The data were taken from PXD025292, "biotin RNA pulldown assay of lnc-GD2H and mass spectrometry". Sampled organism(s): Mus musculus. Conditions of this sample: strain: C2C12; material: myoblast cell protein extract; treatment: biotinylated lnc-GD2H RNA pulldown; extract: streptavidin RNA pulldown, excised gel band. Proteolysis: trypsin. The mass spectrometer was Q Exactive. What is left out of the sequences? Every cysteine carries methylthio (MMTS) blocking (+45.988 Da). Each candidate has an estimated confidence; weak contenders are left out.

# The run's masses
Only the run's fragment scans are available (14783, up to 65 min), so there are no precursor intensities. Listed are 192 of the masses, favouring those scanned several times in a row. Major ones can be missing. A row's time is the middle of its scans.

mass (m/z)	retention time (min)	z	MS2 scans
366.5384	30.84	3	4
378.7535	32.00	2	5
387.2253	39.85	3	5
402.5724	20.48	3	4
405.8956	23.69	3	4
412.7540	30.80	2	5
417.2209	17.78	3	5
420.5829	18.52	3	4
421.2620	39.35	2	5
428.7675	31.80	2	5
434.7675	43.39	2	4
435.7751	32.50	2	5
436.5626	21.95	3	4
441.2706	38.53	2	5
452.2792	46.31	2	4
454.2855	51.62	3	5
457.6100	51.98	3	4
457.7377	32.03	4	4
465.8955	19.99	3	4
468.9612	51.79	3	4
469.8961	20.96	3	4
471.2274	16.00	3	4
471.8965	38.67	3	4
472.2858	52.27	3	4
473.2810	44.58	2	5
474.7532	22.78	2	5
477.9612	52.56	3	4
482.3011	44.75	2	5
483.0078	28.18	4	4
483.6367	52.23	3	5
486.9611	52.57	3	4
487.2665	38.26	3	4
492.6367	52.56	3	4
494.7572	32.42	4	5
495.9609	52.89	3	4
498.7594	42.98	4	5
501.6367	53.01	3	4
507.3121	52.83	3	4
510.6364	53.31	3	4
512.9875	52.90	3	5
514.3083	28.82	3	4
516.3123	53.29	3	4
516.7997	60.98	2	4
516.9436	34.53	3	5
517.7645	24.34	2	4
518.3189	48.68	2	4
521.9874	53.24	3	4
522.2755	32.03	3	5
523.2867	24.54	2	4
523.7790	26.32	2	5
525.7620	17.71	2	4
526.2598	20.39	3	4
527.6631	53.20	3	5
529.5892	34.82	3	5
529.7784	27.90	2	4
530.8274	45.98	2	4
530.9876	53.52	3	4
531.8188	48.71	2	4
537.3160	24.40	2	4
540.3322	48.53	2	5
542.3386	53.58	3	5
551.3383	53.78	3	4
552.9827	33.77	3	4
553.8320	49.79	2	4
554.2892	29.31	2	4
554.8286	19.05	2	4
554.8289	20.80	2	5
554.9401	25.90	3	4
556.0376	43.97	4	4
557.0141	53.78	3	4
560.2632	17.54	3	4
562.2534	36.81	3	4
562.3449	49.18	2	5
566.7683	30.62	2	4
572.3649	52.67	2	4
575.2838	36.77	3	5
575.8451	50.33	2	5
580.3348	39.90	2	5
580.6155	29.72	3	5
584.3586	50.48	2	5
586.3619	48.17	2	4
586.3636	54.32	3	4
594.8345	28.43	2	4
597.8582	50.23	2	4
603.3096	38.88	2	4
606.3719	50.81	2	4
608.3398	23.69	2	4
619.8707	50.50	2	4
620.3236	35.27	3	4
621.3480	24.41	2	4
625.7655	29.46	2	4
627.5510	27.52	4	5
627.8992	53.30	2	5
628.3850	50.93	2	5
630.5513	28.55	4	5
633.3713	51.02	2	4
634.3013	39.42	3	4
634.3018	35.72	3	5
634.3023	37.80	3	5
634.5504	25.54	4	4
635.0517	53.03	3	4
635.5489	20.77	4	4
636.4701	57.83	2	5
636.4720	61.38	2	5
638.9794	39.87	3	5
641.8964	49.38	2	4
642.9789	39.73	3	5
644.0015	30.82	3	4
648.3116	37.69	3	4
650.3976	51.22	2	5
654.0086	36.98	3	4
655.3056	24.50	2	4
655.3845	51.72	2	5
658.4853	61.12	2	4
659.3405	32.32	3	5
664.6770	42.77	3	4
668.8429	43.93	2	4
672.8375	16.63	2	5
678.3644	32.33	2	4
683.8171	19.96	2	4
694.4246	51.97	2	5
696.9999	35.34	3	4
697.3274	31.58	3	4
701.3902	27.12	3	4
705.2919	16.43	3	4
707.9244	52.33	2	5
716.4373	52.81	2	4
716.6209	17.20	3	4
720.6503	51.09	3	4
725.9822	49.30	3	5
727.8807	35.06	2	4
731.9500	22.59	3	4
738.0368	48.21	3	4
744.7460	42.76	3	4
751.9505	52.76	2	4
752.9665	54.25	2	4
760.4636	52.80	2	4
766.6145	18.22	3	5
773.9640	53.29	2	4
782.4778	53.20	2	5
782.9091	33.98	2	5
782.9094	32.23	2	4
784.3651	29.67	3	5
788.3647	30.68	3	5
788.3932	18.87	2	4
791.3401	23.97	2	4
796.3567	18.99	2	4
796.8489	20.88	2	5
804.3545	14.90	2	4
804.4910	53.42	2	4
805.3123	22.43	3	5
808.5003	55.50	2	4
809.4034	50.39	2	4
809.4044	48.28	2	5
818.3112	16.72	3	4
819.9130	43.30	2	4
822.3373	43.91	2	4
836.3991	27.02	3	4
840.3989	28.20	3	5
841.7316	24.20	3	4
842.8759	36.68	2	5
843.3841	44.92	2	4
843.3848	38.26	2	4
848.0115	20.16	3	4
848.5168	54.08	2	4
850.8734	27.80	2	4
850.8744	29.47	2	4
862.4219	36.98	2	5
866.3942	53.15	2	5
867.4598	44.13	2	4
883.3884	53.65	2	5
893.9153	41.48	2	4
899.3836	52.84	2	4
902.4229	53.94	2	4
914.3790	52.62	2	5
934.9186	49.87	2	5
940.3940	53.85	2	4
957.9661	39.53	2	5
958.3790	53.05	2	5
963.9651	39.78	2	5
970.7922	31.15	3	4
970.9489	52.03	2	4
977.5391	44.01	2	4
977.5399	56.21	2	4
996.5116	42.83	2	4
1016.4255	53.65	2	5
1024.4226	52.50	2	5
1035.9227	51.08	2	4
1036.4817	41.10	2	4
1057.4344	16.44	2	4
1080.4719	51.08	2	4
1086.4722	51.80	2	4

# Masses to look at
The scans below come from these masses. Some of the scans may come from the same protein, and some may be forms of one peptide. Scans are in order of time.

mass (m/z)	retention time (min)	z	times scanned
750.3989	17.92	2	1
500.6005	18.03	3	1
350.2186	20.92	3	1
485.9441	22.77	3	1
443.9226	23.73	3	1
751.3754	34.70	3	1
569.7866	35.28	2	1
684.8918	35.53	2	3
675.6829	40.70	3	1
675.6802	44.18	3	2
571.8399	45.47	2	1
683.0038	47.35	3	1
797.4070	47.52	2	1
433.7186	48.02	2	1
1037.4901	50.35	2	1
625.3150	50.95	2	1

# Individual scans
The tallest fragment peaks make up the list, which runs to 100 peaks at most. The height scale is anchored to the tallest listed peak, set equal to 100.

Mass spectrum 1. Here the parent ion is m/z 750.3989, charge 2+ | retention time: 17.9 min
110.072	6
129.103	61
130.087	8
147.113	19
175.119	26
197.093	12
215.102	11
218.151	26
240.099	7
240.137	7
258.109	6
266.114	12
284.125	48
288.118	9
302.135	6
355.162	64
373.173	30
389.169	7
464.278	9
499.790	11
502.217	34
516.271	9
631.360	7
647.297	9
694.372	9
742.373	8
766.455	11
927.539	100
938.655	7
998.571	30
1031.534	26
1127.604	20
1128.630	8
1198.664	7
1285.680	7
Interpretation: [Acetyl]-ATSAEAPAKEAQKR - secure, 99%
Ions assigned:
* 175.119 = y1
* 631.360 = y5
* 927.539 = y8
* 464.278 = y8²⁺
* 998.571 = y9
* 499.790 = y9²⁺
* 1127.604 = y10
* 1198.664 = y11
* 1285.680 = y12
* 215.102 = b2
* 302.135 = b3
* 373.173 = b4
* 502.217 = b5
* 197.093 = b2-H2O
* 284.125 = b3-H2O
* 355.162 = b4-H2O
* 240.137 = APA internal
* 288.118 = SAE internal
* 389.169 = TSAE internal

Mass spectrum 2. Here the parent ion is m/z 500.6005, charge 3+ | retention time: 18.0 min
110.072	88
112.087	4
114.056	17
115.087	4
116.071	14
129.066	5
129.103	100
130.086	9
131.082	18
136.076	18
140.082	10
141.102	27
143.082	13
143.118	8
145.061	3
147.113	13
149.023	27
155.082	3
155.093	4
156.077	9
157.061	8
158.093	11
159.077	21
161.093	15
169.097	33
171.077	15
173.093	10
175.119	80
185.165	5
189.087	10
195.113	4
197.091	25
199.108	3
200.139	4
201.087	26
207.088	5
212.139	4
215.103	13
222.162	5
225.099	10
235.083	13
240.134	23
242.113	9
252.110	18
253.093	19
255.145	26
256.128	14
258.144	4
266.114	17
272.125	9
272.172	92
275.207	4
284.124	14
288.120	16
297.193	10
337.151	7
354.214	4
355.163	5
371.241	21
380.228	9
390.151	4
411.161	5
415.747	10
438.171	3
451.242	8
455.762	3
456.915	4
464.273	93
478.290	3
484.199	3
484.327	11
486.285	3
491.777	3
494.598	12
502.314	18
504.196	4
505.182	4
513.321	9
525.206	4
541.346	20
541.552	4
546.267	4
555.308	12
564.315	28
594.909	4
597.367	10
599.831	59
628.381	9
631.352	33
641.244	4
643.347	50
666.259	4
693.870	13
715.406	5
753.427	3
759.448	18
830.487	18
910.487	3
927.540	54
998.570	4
Same neutral mass as scan 1, at another charge and at about the same time. Recurring here: scan 1's b2, y1, y5, y8, y8²⁺ and y9.
Interpretation: [Acetyl]-ATSAEAPAKEAQKR - secure, 99%
Ions assigned:
* 175.119 = y1
* 502.314 = y4
* 631.352 = y5
* 759.448 = y6
* 380.228 = y6²⁺
* 830.487 = y7
* 415.747 = y7²⁺
* 927.540 = y8
* 464.273 = y8²⁺
* 998.570 = y9
* 564.315 = y10²⁺
* 599.831 = y11²⁺
* 643.347 = y12²⁺
* 693.870 = y13²⁺
* 114.056 = b1
* 215.103 = b2
* 158.093 = y1-NH3
* 455.762 = y8-NH3²⁺
* 555.308 = y10-H2O²⁺
* 197.091 = b2-H2O
* 284.124 = b3-H2O
* 355.163 = b4-H2O
* 484.199 = b5-H2O
* 494.598 = precursor-H2O³⁺
* 240.134 = APA internal
* 272.125 = AEA internal
* 288.120 = SAE internal
* 297.193 = PAK internal
* 112.087 = imm. R-NH3

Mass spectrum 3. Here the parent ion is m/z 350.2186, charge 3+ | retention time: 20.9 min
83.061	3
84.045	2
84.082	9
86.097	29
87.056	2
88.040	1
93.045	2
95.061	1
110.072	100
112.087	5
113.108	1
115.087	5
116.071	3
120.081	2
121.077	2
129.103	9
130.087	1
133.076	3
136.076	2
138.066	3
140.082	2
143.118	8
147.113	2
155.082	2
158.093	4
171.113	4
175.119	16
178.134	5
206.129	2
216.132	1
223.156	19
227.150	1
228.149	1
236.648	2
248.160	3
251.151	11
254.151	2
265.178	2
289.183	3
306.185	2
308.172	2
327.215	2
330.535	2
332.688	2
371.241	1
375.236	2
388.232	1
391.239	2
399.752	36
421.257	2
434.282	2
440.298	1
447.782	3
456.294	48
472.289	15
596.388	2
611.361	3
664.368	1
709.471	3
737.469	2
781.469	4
Interpretation: HLWKLPVR - uncertain, 55%
Ions assigned:
* 175.119 = y1
* 371.241 = y3
* 399.752 = y6²⁺
* 456.294 = y7²⁺
* 251.151 = b2
* 388.232 = b6²⁺
* 158.093 = y1-NH3
* 781.469 = y6-NH3
* 391.239 = y6-NH3²⁺
* 447.782 = y7-NH3²⁺
* 223.156 = a2
* 84.082 = imm. K-NH3
* 86.097 = imm. L/I
* 110.072 = imm. H
* 112.087 = imm. R-NH3

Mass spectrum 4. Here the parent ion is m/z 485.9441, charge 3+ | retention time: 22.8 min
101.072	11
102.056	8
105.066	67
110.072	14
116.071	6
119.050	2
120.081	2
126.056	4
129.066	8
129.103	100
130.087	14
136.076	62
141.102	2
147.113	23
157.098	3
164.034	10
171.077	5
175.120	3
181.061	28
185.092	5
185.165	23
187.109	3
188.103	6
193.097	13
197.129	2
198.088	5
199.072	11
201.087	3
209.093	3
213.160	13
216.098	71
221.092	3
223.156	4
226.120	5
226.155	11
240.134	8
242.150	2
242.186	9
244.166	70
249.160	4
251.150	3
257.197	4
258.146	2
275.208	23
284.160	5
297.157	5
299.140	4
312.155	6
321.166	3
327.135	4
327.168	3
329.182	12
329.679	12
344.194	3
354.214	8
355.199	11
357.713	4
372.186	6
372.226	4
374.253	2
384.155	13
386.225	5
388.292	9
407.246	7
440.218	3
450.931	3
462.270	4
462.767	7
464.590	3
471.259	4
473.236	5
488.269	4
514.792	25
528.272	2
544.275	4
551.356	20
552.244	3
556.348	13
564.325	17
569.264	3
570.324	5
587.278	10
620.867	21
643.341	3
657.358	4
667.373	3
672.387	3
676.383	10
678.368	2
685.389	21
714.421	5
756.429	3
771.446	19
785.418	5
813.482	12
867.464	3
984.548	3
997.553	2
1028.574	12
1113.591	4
Interpretation: SQLVSQKEAIQPK - secure, 99%
Ions assigned:
* 147.113 = y1
* 244.166 = y2
* 372.226 = y3
* 556.348 = y5
* 685.389 = y6
* 813.482 = y7
* 407.246 = y7²⁺
* 1028.574 = y9
* 514.792 = y9²⁺
* 564.325 = y10²⁺
* 620.867 = y11²⁺
* 216.098 = b2
* 329.182 = b3
* 643.341 = b6
* 386.225 = b7²⁺
* 129.103 = y1-H2O
* 130.087 = y1-NH3
* 226.155 = y2-H2O
* 354.214 = y3-H2O
* 355.199 = y3-NH3
* 667.373 = y6-H2O
* 462.270 = y8-H2O²⁺
* 462.767 = y8-NH3²⁺
* 676.383 = y12-NH3²⁺
* 198.088 = b2-H2O
* 199.072 = b2-NH3
* 312.155 = b3-NH3
* 188.103 = a2
* 344.194 = SQK internal
* 473.236 = SQKE internal
* 101.072 = imm. Q
* 102.056 = imm. E

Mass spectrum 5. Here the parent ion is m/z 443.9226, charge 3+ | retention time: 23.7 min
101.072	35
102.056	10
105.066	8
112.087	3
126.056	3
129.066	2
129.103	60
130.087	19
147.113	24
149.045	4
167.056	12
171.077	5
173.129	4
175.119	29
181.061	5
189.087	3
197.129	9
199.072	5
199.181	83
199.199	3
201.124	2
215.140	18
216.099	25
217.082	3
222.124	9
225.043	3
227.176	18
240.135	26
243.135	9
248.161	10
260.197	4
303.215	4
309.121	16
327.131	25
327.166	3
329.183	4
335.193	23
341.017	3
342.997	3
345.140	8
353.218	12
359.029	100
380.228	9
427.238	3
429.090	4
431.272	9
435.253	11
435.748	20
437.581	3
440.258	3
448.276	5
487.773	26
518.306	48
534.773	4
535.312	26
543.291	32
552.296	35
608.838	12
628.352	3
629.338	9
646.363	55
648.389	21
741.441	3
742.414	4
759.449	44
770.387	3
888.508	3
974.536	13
Interpretation: LLESQLQSQKR - secure, 99%
Ions assigned:
* 175.119 = y1
* 303.215 = y2
* 431.272 = y3
* 518.306 = y4
* 646.363 = y5
* 759.449 = y6
* 380.228 = y6²⁺
* 974.536 = y8
* 487.773 = y8²⁺
* 552.296 = y9²⁺
* 608.838 = y10²⁺
* 227.176 = b2
* 628.352 = y5-H2O
* 629.338 = y5-NH3
* 741.441 = y6-H2O
* 435.253 = y7-H2O²⁺
* 435.748 = y7-NH3²⁺
* 543.291 = y9-H2O²⁺
* 199.181 = a2
* 189.087 = ES-CO internal
* 199.072 = ES-H2O internal
* 215.140 = LE-CO internal
* 216.099 = SQ internal
* 217.082 = ES internal
* 243.135 = LE internal
* 327.131 = ESQ-H2O internal
* 329.183 = SQL internal
* 345.140 = ESQ internal
* 101.072 = imm. Q
* 102.056 = imm. E
* 112.087 = imm. R-NH3

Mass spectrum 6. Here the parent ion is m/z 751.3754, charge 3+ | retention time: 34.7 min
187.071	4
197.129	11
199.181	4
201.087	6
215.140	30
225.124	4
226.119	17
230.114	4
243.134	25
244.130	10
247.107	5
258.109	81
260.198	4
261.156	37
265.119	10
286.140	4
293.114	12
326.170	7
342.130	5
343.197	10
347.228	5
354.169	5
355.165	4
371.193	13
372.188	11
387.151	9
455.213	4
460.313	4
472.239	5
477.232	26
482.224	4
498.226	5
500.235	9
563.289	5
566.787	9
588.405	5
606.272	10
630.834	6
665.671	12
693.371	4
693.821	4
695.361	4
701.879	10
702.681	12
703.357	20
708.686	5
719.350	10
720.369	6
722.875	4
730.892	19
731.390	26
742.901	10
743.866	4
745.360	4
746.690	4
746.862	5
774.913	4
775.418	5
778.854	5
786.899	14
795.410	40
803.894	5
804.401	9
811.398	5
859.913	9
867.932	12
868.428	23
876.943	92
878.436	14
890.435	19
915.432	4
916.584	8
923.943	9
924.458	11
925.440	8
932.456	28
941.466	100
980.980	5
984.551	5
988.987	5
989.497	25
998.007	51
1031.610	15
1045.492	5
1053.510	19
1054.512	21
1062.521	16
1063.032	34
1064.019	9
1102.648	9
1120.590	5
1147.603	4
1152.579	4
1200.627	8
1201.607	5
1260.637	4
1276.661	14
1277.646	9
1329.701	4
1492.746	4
Interpretation: GAELEYESLKRQELESENK - secure, 99%
Ions assigned:
* 261.156 = y2
* 477.232 = y4
* 606.272 = y5
* 719.350 = y6
* 566.787 = y9²⁺
* 630.834 = y10²⁺
* 730.892 = y12²⁺
* 795.410 = y13²⁺
* 876.943 = y14²⁺
* 941.466 = y15²⁺
* 998.007 = y16²⁺
* 665.671 = y16³⁺
* 1062.521 = y17²⁺
* 708.686 = y17³⁺
* 258.109 = b3
* 371.193 = b4
* 500.235 = b5
* 1276.661 = b11
* 1053.510 = b18²⁺
* 244.130 = y2-NH3
* 372.188 = y3-H2O
* 786.899 = y13-NH3²⁺
* 867.932 = y14-H2O²⁺
* 868.428 = y14-NH3²⁺
* 932.456 = y15-H2O²⁺
* 988.987 = y16-H2O²⁺
* 989.497 = y16-NH3²⁺
* 482.224 = b5-H2O
* 230.114 = a3
* 343.197 = a4
* 472.239 = a5
* 745.360 = precursor-H2O³⁺
* 201.087 = AE internal
* 215.140 = EL-CO internal
* 225.124 = EL-H2O internal
* 243.134 = EL internal
* 265.119 = EY-CO internal
* 293.114 = EY internal
* 731.390 = y12²⁺ iso1
* 1063.032 = y17²⁺ iso1

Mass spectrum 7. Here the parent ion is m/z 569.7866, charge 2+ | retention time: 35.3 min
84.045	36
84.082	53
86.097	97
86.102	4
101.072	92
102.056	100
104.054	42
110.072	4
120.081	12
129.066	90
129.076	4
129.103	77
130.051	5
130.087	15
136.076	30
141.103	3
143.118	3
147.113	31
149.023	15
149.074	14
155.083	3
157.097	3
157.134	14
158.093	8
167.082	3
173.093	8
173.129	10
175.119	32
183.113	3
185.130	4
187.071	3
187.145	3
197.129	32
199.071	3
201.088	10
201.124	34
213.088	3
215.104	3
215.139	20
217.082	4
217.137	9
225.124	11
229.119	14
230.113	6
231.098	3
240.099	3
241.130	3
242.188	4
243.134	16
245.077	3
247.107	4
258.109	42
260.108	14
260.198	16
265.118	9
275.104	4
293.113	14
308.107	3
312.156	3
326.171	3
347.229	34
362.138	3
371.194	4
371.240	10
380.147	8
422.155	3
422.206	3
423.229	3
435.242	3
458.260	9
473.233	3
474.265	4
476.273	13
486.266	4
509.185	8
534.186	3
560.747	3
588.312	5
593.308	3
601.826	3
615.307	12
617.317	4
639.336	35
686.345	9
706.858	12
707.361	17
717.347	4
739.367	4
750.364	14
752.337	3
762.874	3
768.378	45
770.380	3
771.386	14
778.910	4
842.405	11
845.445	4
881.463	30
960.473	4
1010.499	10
Interpretation: GAELEYESLK - secure, 99%
Ions assigned:
* 147.113 = y1
* 260.198 = y2
* 347.229 = y3
* 476.273 = y4
* 639.336 = y5
* 768.378 = y6
* 881.463 = y7
* 1010.499 = y8
* 129.066 = b2
* 258.109 = b3
* 371.194 = b4
* 129.103 = y1-H2O
* 130.087 = y1-NH3
* 242.188 = y2-H2O
* 458.260 = y4-H2O
* 750.364 = y6-H2O
* 240.099 = b3-H2O
* 101.072 = a2
* 230.113 = a3
* 173.093 = AE-CO internal
* 173.129 = SL-CO internal
* 183.113 = SL-H2O internal
* 199.071 = ES-H2O internal
* 201.088 = AE internal
* 201.124 = SL internal
* 215.139 = EL-CO internal
* 217.082 = ES internal
* 225.124 = EL-H2O internal
* 243.134 = EL internal
* 265.118 = EY-CO internal
* 275.104 = EY-H2O internal
* 293.113 = EY internal
* 362.138 = YES-H2O internal
* 380.147 = YES internal
* 422.155 = EYE internal
* 84.045 = imm. E-H2O
* 84.082 = imm. K-NH3
* 86.097 = imm. L/I
* 102.056 = imm. E
* 136.076 = imm. Y

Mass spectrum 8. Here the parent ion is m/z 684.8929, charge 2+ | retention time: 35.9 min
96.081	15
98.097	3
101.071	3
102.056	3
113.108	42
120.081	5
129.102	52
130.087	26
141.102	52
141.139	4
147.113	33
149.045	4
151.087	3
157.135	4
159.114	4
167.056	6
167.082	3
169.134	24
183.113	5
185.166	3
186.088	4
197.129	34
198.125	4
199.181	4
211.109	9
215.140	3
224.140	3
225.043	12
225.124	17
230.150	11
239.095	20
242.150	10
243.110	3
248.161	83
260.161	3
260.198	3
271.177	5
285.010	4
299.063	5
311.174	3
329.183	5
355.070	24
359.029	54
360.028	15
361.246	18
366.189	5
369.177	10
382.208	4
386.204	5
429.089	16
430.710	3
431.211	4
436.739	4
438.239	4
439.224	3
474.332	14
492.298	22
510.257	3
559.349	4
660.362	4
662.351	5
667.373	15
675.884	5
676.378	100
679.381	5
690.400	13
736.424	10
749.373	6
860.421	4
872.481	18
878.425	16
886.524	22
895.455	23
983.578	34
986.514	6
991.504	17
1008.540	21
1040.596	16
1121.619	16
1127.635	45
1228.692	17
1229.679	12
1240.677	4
Interpretation: no peptide assigned

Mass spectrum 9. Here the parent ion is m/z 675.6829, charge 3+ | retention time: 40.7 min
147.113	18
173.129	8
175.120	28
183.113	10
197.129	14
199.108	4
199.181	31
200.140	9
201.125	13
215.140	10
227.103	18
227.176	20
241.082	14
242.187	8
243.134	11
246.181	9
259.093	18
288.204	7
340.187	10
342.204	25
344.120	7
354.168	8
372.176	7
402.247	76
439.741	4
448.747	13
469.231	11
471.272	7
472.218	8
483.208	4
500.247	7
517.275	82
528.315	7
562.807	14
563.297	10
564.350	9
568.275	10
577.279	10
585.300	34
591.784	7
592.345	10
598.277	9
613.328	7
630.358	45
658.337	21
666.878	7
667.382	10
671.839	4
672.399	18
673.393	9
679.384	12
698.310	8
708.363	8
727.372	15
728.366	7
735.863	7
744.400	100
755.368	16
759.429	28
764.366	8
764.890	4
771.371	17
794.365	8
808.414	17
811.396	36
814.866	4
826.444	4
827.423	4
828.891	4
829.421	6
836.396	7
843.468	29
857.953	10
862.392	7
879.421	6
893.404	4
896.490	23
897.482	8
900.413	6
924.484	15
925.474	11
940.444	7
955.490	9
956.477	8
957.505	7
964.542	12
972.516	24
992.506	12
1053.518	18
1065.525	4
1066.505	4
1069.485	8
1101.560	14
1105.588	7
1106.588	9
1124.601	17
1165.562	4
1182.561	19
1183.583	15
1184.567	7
Interpretation: IKNNDPELEEVNLN[Deamidated]NIR - probable, 95%
Ions assigned:
* 175.120 = y1
* 288.204 = y2
* 402.247 = y3
* 517.275 = y4
* 630.358 = y5
* 744.400 = y6
* 843.468 = y7
* 972.516 = y8
* 1101.560 = y9
* 956.477 = y16²⁺
* 242.187 = b2
* 585.300 = b5
* 811.396 = b7
* 924.484 = b8
* 1053.518 = b9
* 1182.561 = b10
* 591.784 = b10²⁺
* 500.247 = y4-NH3
* 613.328 = y5-NH3
* 727.372 = y6-NH3
* 826.444 = y7-NH3
* 955.490 = y8-NH3
* 568.275 = b5-NH3
* 794.365 = b7-NH3
* 896.490 = a8
* 199.108 = PE-CO internal
* 215.140 = EL-CO internal
* 227.103 = PE internal
* 241.082 = EE-H2O internal
* 243.134 = EL internal
* 259.093 = EE internal
* 340.187 = PEL internal
* 344.120 = NND internal
* 354.168 = ELE-H2O internal
* 372.176 = ELE internal
* 469.231 = PELE internal
* 472.218 = KNND internal
* 598.277 = PELEE internal

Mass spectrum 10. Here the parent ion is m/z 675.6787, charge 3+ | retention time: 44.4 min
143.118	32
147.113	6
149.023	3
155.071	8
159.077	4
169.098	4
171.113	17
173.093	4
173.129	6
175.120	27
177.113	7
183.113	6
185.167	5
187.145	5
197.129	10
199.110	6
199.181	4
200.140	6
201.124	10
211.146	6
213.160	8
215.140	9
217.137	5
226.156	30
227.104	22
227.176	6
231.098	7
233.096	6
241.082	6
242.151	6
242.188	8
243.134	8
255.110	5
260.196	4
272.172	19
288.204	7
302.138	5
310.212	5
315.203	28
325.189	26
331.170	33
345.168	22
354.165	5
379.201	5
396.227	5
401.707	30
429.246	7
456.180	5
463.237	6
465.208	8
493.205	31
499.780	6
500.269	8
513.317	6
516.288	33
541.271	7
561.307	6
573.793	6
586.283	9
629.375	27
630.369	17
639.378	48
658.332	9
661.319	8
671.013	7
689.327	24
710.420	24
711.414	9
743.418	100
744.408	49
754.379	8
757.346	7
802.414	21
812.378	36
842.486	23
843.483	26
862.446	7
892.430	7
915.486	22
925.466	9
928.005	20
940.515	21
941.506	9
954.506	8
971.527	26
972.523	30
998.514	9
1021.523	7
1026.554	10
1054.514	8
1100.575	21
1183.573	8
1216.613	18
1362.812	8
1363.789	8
The same precursor as scan 9, but 4 min later. A modification may sit on another residue here, which would move the fragments between the two sites. The peaks in common include scan 9's b2, y1 and y2.
Interpretation: IKNN[Deamidated]DPELEEVNLNNIR - uncertain, 60%; or IKN[Deamidated]NDPELEEVNLNNIR - uncertain, 40%
Ions assigned (first sequence):
* 175.120 = y1
* 288.204 = y2
* 516.288 = y4
* 629.375 = y5
* 743.418 = y6
* 842.486 = y7
* 971.527 = y8
* 1100.575 = y9
* 892.430 = y15²⁺
* 242.188 = b2
* 586.283 = b5
* 812.378 = b7
* 925.466 = b8
* 463.237 = b8²⁺
* 1054.514 = b9
* 954.506 = y8-NH3
* 972.523 = y8 iso1

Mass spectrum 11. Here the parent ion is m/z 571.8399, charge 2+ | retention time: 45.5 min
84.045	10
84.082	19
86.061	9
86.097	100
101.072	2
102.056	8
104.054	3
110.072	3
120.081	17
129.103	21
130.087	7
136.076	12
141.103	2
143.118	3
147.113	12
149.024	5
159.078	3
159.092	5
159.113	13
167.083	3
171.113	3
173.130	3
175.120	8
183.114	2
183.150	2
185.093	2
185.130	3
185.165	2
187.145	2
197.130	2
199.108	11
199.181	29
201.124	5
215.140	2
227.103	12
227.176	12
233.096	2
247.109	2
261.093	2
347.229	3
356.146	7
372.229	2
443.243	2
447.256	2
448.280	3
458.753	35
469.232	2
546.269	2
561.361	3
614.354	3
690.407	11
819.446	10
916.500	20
Interpretation: ILPEEITSLK - secure, 99%
Ions assigned:
* 147.113 = y1
* 347.229 = y3
* 448.280 = y4
* 561.361 = y5
* 690.407 = y6
* 819.446 = y7
* 916.500 = y8
* 458.753 = y8²⁺
* 227.176 = b2
* 129.103 = y1-H2O
* 130.087 = y1-NH3
* 199.181 = a2
* 173.130 = SL-CO internal
* 183.114 = SL-H2O internal
* 187.145 = IT-CO internal
* 197.130 = IT-H2O internal
* 199.108 = PE-CO internal
* 201.124 = SL internal
* 215.140 = IT internal
* 227.103 = PE internal
* 356.146 = PEE internal
* 469.232 = LPEE internal
* 84.045 = imm. E-H2O
* 84.082 = imm. K-NH3
* 86.097 = imm. L/I
* 102.056 = imm. E

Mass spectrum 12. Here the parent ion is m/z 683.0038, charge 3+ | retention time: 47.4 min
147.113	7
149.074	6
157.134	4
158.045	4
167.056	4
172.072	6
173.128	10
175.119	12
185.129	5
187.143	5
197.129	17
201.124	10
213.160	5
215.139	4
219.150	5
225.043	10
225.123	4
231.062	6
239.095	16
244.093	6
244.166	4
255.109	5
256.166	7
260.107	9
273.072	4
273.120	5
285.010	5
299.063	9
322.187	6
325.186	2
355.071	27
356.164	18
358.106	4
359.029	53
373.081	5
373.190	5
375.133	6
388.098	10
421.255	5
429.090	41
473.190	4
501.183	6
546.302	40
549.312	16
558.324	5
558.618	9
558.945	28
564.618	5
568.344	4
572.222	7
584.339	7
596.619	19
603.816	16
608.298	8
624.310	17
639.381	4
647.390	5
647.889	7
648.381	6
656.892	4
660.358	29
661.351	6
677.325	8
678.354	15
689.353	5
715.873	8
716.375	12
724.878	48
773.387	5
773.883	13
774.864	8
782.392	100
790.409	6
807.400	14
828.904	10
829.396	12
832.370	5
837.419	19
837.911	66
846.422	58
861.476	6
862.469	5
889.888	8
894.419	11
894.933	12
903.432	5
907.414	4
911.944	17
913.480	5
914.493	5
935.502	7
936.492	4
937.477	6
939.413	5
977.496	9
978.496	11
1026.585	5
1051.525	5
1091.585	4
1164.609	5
Interpretation: [Gln->pyro-Glu]-QLMQDELDRKEEQVFR - secure, 99%
Ions assigned:
* 175.119 = y1
* 322.187 = y2
* 421.255 = y3
* 549.312 = y4
* 678.354 = y5
* 807.400 = y6
* 935.502 = y7
* 546.302 = y8²⁺
* 603.816 = y9²⁺
* 660.358 = y10²⁺
* 724.878 = y11²⁺
* 782.392 = y12²⁺
* 846.422 = y13²⁺
* 564.618 = y13³⁺
* 911.944 = y14²⁺
* 608.298 = y14³⁺
* 225.123 = b2
* 356.164 = b3
* 715.873 = y11-H2O²⁺
* 773.387 = y12-H2O²⁺
* 773.883 = y12-NH3²⁺
* 837.419 = y13-H2O²⁺
* 837.911 = y13-NH3²⁺
* 903.432 = y14-NH3²⁺
* 197.129 = a2
* 677.325 = precursor-NH3³⁺
* 244.093 = QD internal
* 260.107 = MQ internal
* 373.190 = LMQ internal
* 375.133 = MQD internal
* 473.190 = DELD internal
* 716.375 = y11-H2O²⁺ iso1

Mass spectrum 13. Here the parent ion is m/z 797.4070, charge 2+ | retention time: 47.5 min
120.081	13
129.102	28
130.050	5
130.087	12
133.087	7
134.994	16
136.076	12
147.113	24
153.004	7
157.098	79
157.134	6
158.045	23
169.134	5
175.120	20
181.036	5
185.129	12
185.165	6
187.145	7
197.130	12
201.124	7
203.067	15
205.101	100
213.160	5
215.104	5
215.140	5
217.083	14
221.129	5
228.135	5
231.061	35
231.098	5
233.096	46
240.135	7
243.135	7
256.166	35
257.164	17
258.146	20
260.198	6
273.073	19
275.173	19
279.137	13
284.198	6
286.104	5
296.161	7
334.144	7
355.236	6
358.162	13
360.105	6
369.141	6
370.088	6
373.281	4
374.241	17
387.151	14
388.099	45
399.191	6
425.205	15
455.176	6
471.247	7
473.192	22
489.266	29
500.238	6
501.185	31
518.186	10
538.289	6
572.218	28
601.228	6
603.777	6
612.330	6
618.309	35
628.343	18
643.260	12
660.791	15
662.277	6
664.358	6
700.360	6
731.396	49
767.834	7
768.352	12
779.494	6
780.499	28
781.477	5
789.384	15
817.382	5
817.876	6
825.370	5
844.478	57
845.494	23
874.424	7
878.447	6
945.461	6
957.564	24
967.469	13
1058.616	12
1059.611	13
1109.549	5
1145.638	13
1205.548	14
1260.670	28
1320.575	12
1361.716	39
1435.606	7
Interpretation: TMTDSTILLEDVQK - secure, 99%
Ions assigned:
* 147.113 = y1
* 275.173 = y2
* 374.241 = y3
* 489.266 = y4
* 618.309 = y5
* 731.396 = y6
* 844.478 = y7
* 957.564 = y8
* 1058.616 = y9
* 1145.638 = y10
* 1260.670 = y11
* 1361.716 = y12
* 233.096 = b2
* 334.144 = b3
* 129.102 = y1-H2O
* 130.087 = y1-NH3
* 258.146 = y2-NH3
* 518.186 = b5-H2O
* 205.101 = a2
* 358.162 = LED internal
* 471.247 = LLED internal
* 1059.611 = y9 iso1

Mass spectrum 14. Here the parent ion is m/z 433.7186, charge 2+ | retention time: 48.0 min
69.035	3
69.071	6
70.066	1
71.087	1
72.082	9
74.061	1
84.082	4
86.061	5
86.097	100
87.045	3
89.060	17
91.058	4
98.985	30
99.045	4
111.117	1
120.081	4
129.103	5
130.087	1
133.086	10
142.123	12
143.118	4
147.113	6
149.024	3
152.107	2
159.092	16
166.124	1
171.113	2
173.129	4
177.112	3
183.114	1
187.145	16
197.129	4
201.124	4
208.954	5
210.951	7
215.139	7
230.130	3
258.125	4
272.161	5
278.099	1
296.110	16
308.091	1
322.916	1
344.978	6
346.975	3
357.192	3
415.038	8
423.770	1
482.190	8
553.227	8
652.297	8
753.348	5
Interpretation: ITVAWCK - secure, 99%
Ions assigned:
* 147.113 = y1
* 296.110 = y2
* 482.190 = y3
* 553.227 = y4
* 652.297 = y5
* 753.348 = y6
* 215.139 = b2
* 129.103 = y1-H2O
* 130.087 = y1-NH3
* 278.099 = y2-H2O
* 197.129 = b2-H2O
* 187.145 = a2
* 143.118 = VA-CO internal
* 171.113 = VA internal
* 173.129 = TV-CO internal
* 183.114 = TV-H2O internal
* 201.124 = TV internal
* 230.130 = AW-CO internal
* 258.125 = AW internal
* 272.161 = TVA internal
* 357.192 = VAW internal
* 72.082 = imm. V
* 74.061 = imm. T
* 84.082 = imm. K-NH3
* 86.097 = imm. L/I
* 159.092 = imm. W

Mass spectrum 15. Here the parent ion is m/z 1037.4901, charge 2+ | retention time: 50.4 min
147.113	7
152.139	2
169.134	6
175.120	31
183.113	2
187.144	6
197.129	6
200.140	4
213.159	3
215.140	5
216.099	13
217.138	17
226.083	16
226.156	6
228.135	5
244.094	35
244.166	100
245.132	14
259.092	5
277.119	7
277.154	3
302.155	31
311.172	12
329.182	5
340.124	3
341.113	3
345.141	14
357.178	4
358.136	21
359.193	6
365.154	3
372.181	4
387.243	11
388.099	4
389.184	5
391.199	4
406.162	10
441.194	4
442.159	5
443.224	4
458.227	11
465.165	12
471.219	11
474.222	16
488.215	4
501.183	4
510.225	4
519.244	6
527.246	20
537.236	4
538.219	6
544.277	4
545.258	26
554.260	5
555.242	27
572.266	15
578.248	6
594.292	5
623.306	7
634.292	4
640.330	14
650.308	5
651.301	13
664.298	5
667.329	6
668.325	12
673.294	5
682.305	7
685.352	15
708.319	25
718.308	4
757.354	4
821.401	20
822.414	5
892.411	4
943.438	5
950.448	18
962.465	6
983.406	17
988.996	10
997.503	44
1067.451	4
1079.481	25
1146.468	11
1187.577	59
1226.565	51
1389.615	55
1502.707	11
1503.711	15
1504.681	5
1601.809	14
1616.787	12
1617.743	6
Interpretation: LTNENLYFEELYADDPK - secure, 99%
Ions assigned:
* 147.113 = y1
* 244.166 = y2
* 359.193 = y3
* 474.222 = y4
* 545.258 = y5
* 708.319 = y6
* 821.401 = y7
* 950.448 = y8
* 1079.481 = y9
* 1226.565 = y10
* 1389.615 = y11
* 1502.707 = y12
* 215.140 = b2
* 329.182 = b3
* 458.227 = b4
* 572.266 = b5
* 685.352 = b6
* 226.156 = y2-H2O
* 527.246 = y5-H2O
* 197.129 = b2-H2O
* 311.172 = b3-H2O
* 441.194 = b4-NH3
* 554.260 = b5-H2O
* 555.242 = b5-NH3
* 668.325 = b6-NH3
* 187.144 = a2
* 544.277 = a5
* 200.140 = NL-CO internal
* 216.099 = TN internal
* 226.083 = NE-H2O internal
* 228.135 = NL internal
* 244.094 = NE internal
* 259.092 = EE internal
* 277.119 = FE internal
* 277.154 = LY internal
* 340.124 = NEN-H2O internal
* 345.141 = TNE internal
* 357.178 = ENL internal
* 358.136 = NEN internal
* 391.199 = NLY internal
* 406.162 = FEE internal
* 465.165 = YADD internal
* 471.219 = NENL internal
* 519.244 = FEEL internal
* 1503.711 = y12 iso1

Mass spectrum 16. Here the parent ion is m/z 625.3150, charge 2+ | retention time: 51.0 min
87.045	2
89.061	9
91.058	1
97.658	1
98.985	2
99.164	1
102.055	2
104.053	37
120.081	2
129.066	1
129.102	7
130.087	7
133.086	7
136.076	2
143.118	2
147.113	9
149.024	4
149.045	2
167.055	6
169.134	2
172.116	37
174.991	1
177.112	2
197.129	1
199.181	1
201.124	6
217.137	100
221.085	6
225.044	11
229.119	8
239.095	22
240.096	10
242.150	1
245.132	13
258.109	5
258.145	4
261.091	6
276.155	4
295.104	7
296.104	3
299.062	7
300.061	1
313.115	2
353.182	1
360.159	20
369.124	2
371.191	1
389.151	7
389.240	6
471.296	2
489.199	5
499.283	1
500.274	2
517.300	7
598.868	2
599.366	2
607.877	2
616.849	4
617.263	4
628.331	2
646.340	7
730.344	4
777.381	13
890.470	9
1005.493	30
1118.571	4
Interpretation: MIDLMEQLEK - secure, 99%
Ions assigned:
* 147.113 = y1
* 276.155 = y2
* 389.240 = y3
* 517.300 = y4
* 646.340 = y5
* 777.381 = y6
* 890.470 = y7
* 1005.493 = y8
* 1118.571 = y9
* 245.132 = b2
* 360.159 = b3
* 129.102 = y1-H2O
* 130.087 = y1-NH3
* 258.145 = y2-H2O
* 499.283 = y4-H2O
* 500.274 = y4-NH3
* 628.331 = y5-H2O
* 217.137 = a2
* 201.124 = ID-CO internal
* 229.119 = ID internal
* 240.096 = EQ-H2O internal
* 242.150 = QL internal
* 258.109 = EQ internal
* 261.091 = ME internal
* 353.182 = EQL-H2O internal
* 371.191 = EQL internal
* 389.151 = MEQ internal
* 489.199 = DLME internal
* 102.055 = imm. E
* 104.053 = imm. M

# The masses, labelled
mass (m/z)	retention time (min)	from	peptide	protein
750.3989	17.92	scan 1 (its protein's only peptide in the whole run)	[Acetyl]-ATSAEAPAKEAQKR	Krr1 (rests on one peptide)
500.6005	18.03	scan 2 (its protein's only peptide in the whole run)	[Acetyl]-ATSAEAPAKEAQKR	Krr1 (rests on one peptide)
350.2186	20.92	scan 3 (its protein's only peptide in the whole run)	HLWKLPVR (uncertain)	Hdhd5, if the peptide is right (rests on one peptide)
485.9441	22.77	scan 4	SQLVSQKEAIQPK	Myo5a
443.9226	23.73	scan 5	LLESQLQSQKR	Myo5a
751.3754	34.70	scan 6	GAELEYESLKRQELESENK	Myo5a
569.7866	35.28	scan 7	GAELEYESLK	Myo5a
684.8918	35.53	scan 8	not assigned	-
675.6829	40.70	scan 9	IKNNDPELEEVNLN[Deamidated]NIR	Tmod1
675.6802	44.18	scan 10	IKNN[Deamidated]DPELEEVNLNNIR (site uncertain)	Tmod1
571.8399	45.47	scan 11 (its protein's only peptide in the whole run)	ILPEEITSLK	Lrrc40 (rests on one peptide)
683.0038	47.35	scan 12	[Gln->pyro-Glu]-QLMQDELDRKEEQVFR	Myo5a
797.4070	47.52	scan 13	TMTDSTILLEDVQK	Myo5a
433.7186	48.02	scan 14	ITVAWCK	Top1
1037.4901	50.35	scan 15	LTNENLYFEELYADDPK	Myo5a
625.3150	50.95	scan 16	MIDLMEQLEK	Myo5a

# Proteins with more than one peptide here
- Scans 4, 5, 6, 7, 12, 13, 15 and 16: 8 peptides of Unconventional myosin-Va (Myo5a, Q99104). These scans cover residues 1170-1185, 1198-1216, 1271-1283, 1288-1301, 1321-1331, 1381-1397 and 1410-1419 of its 1853 residues.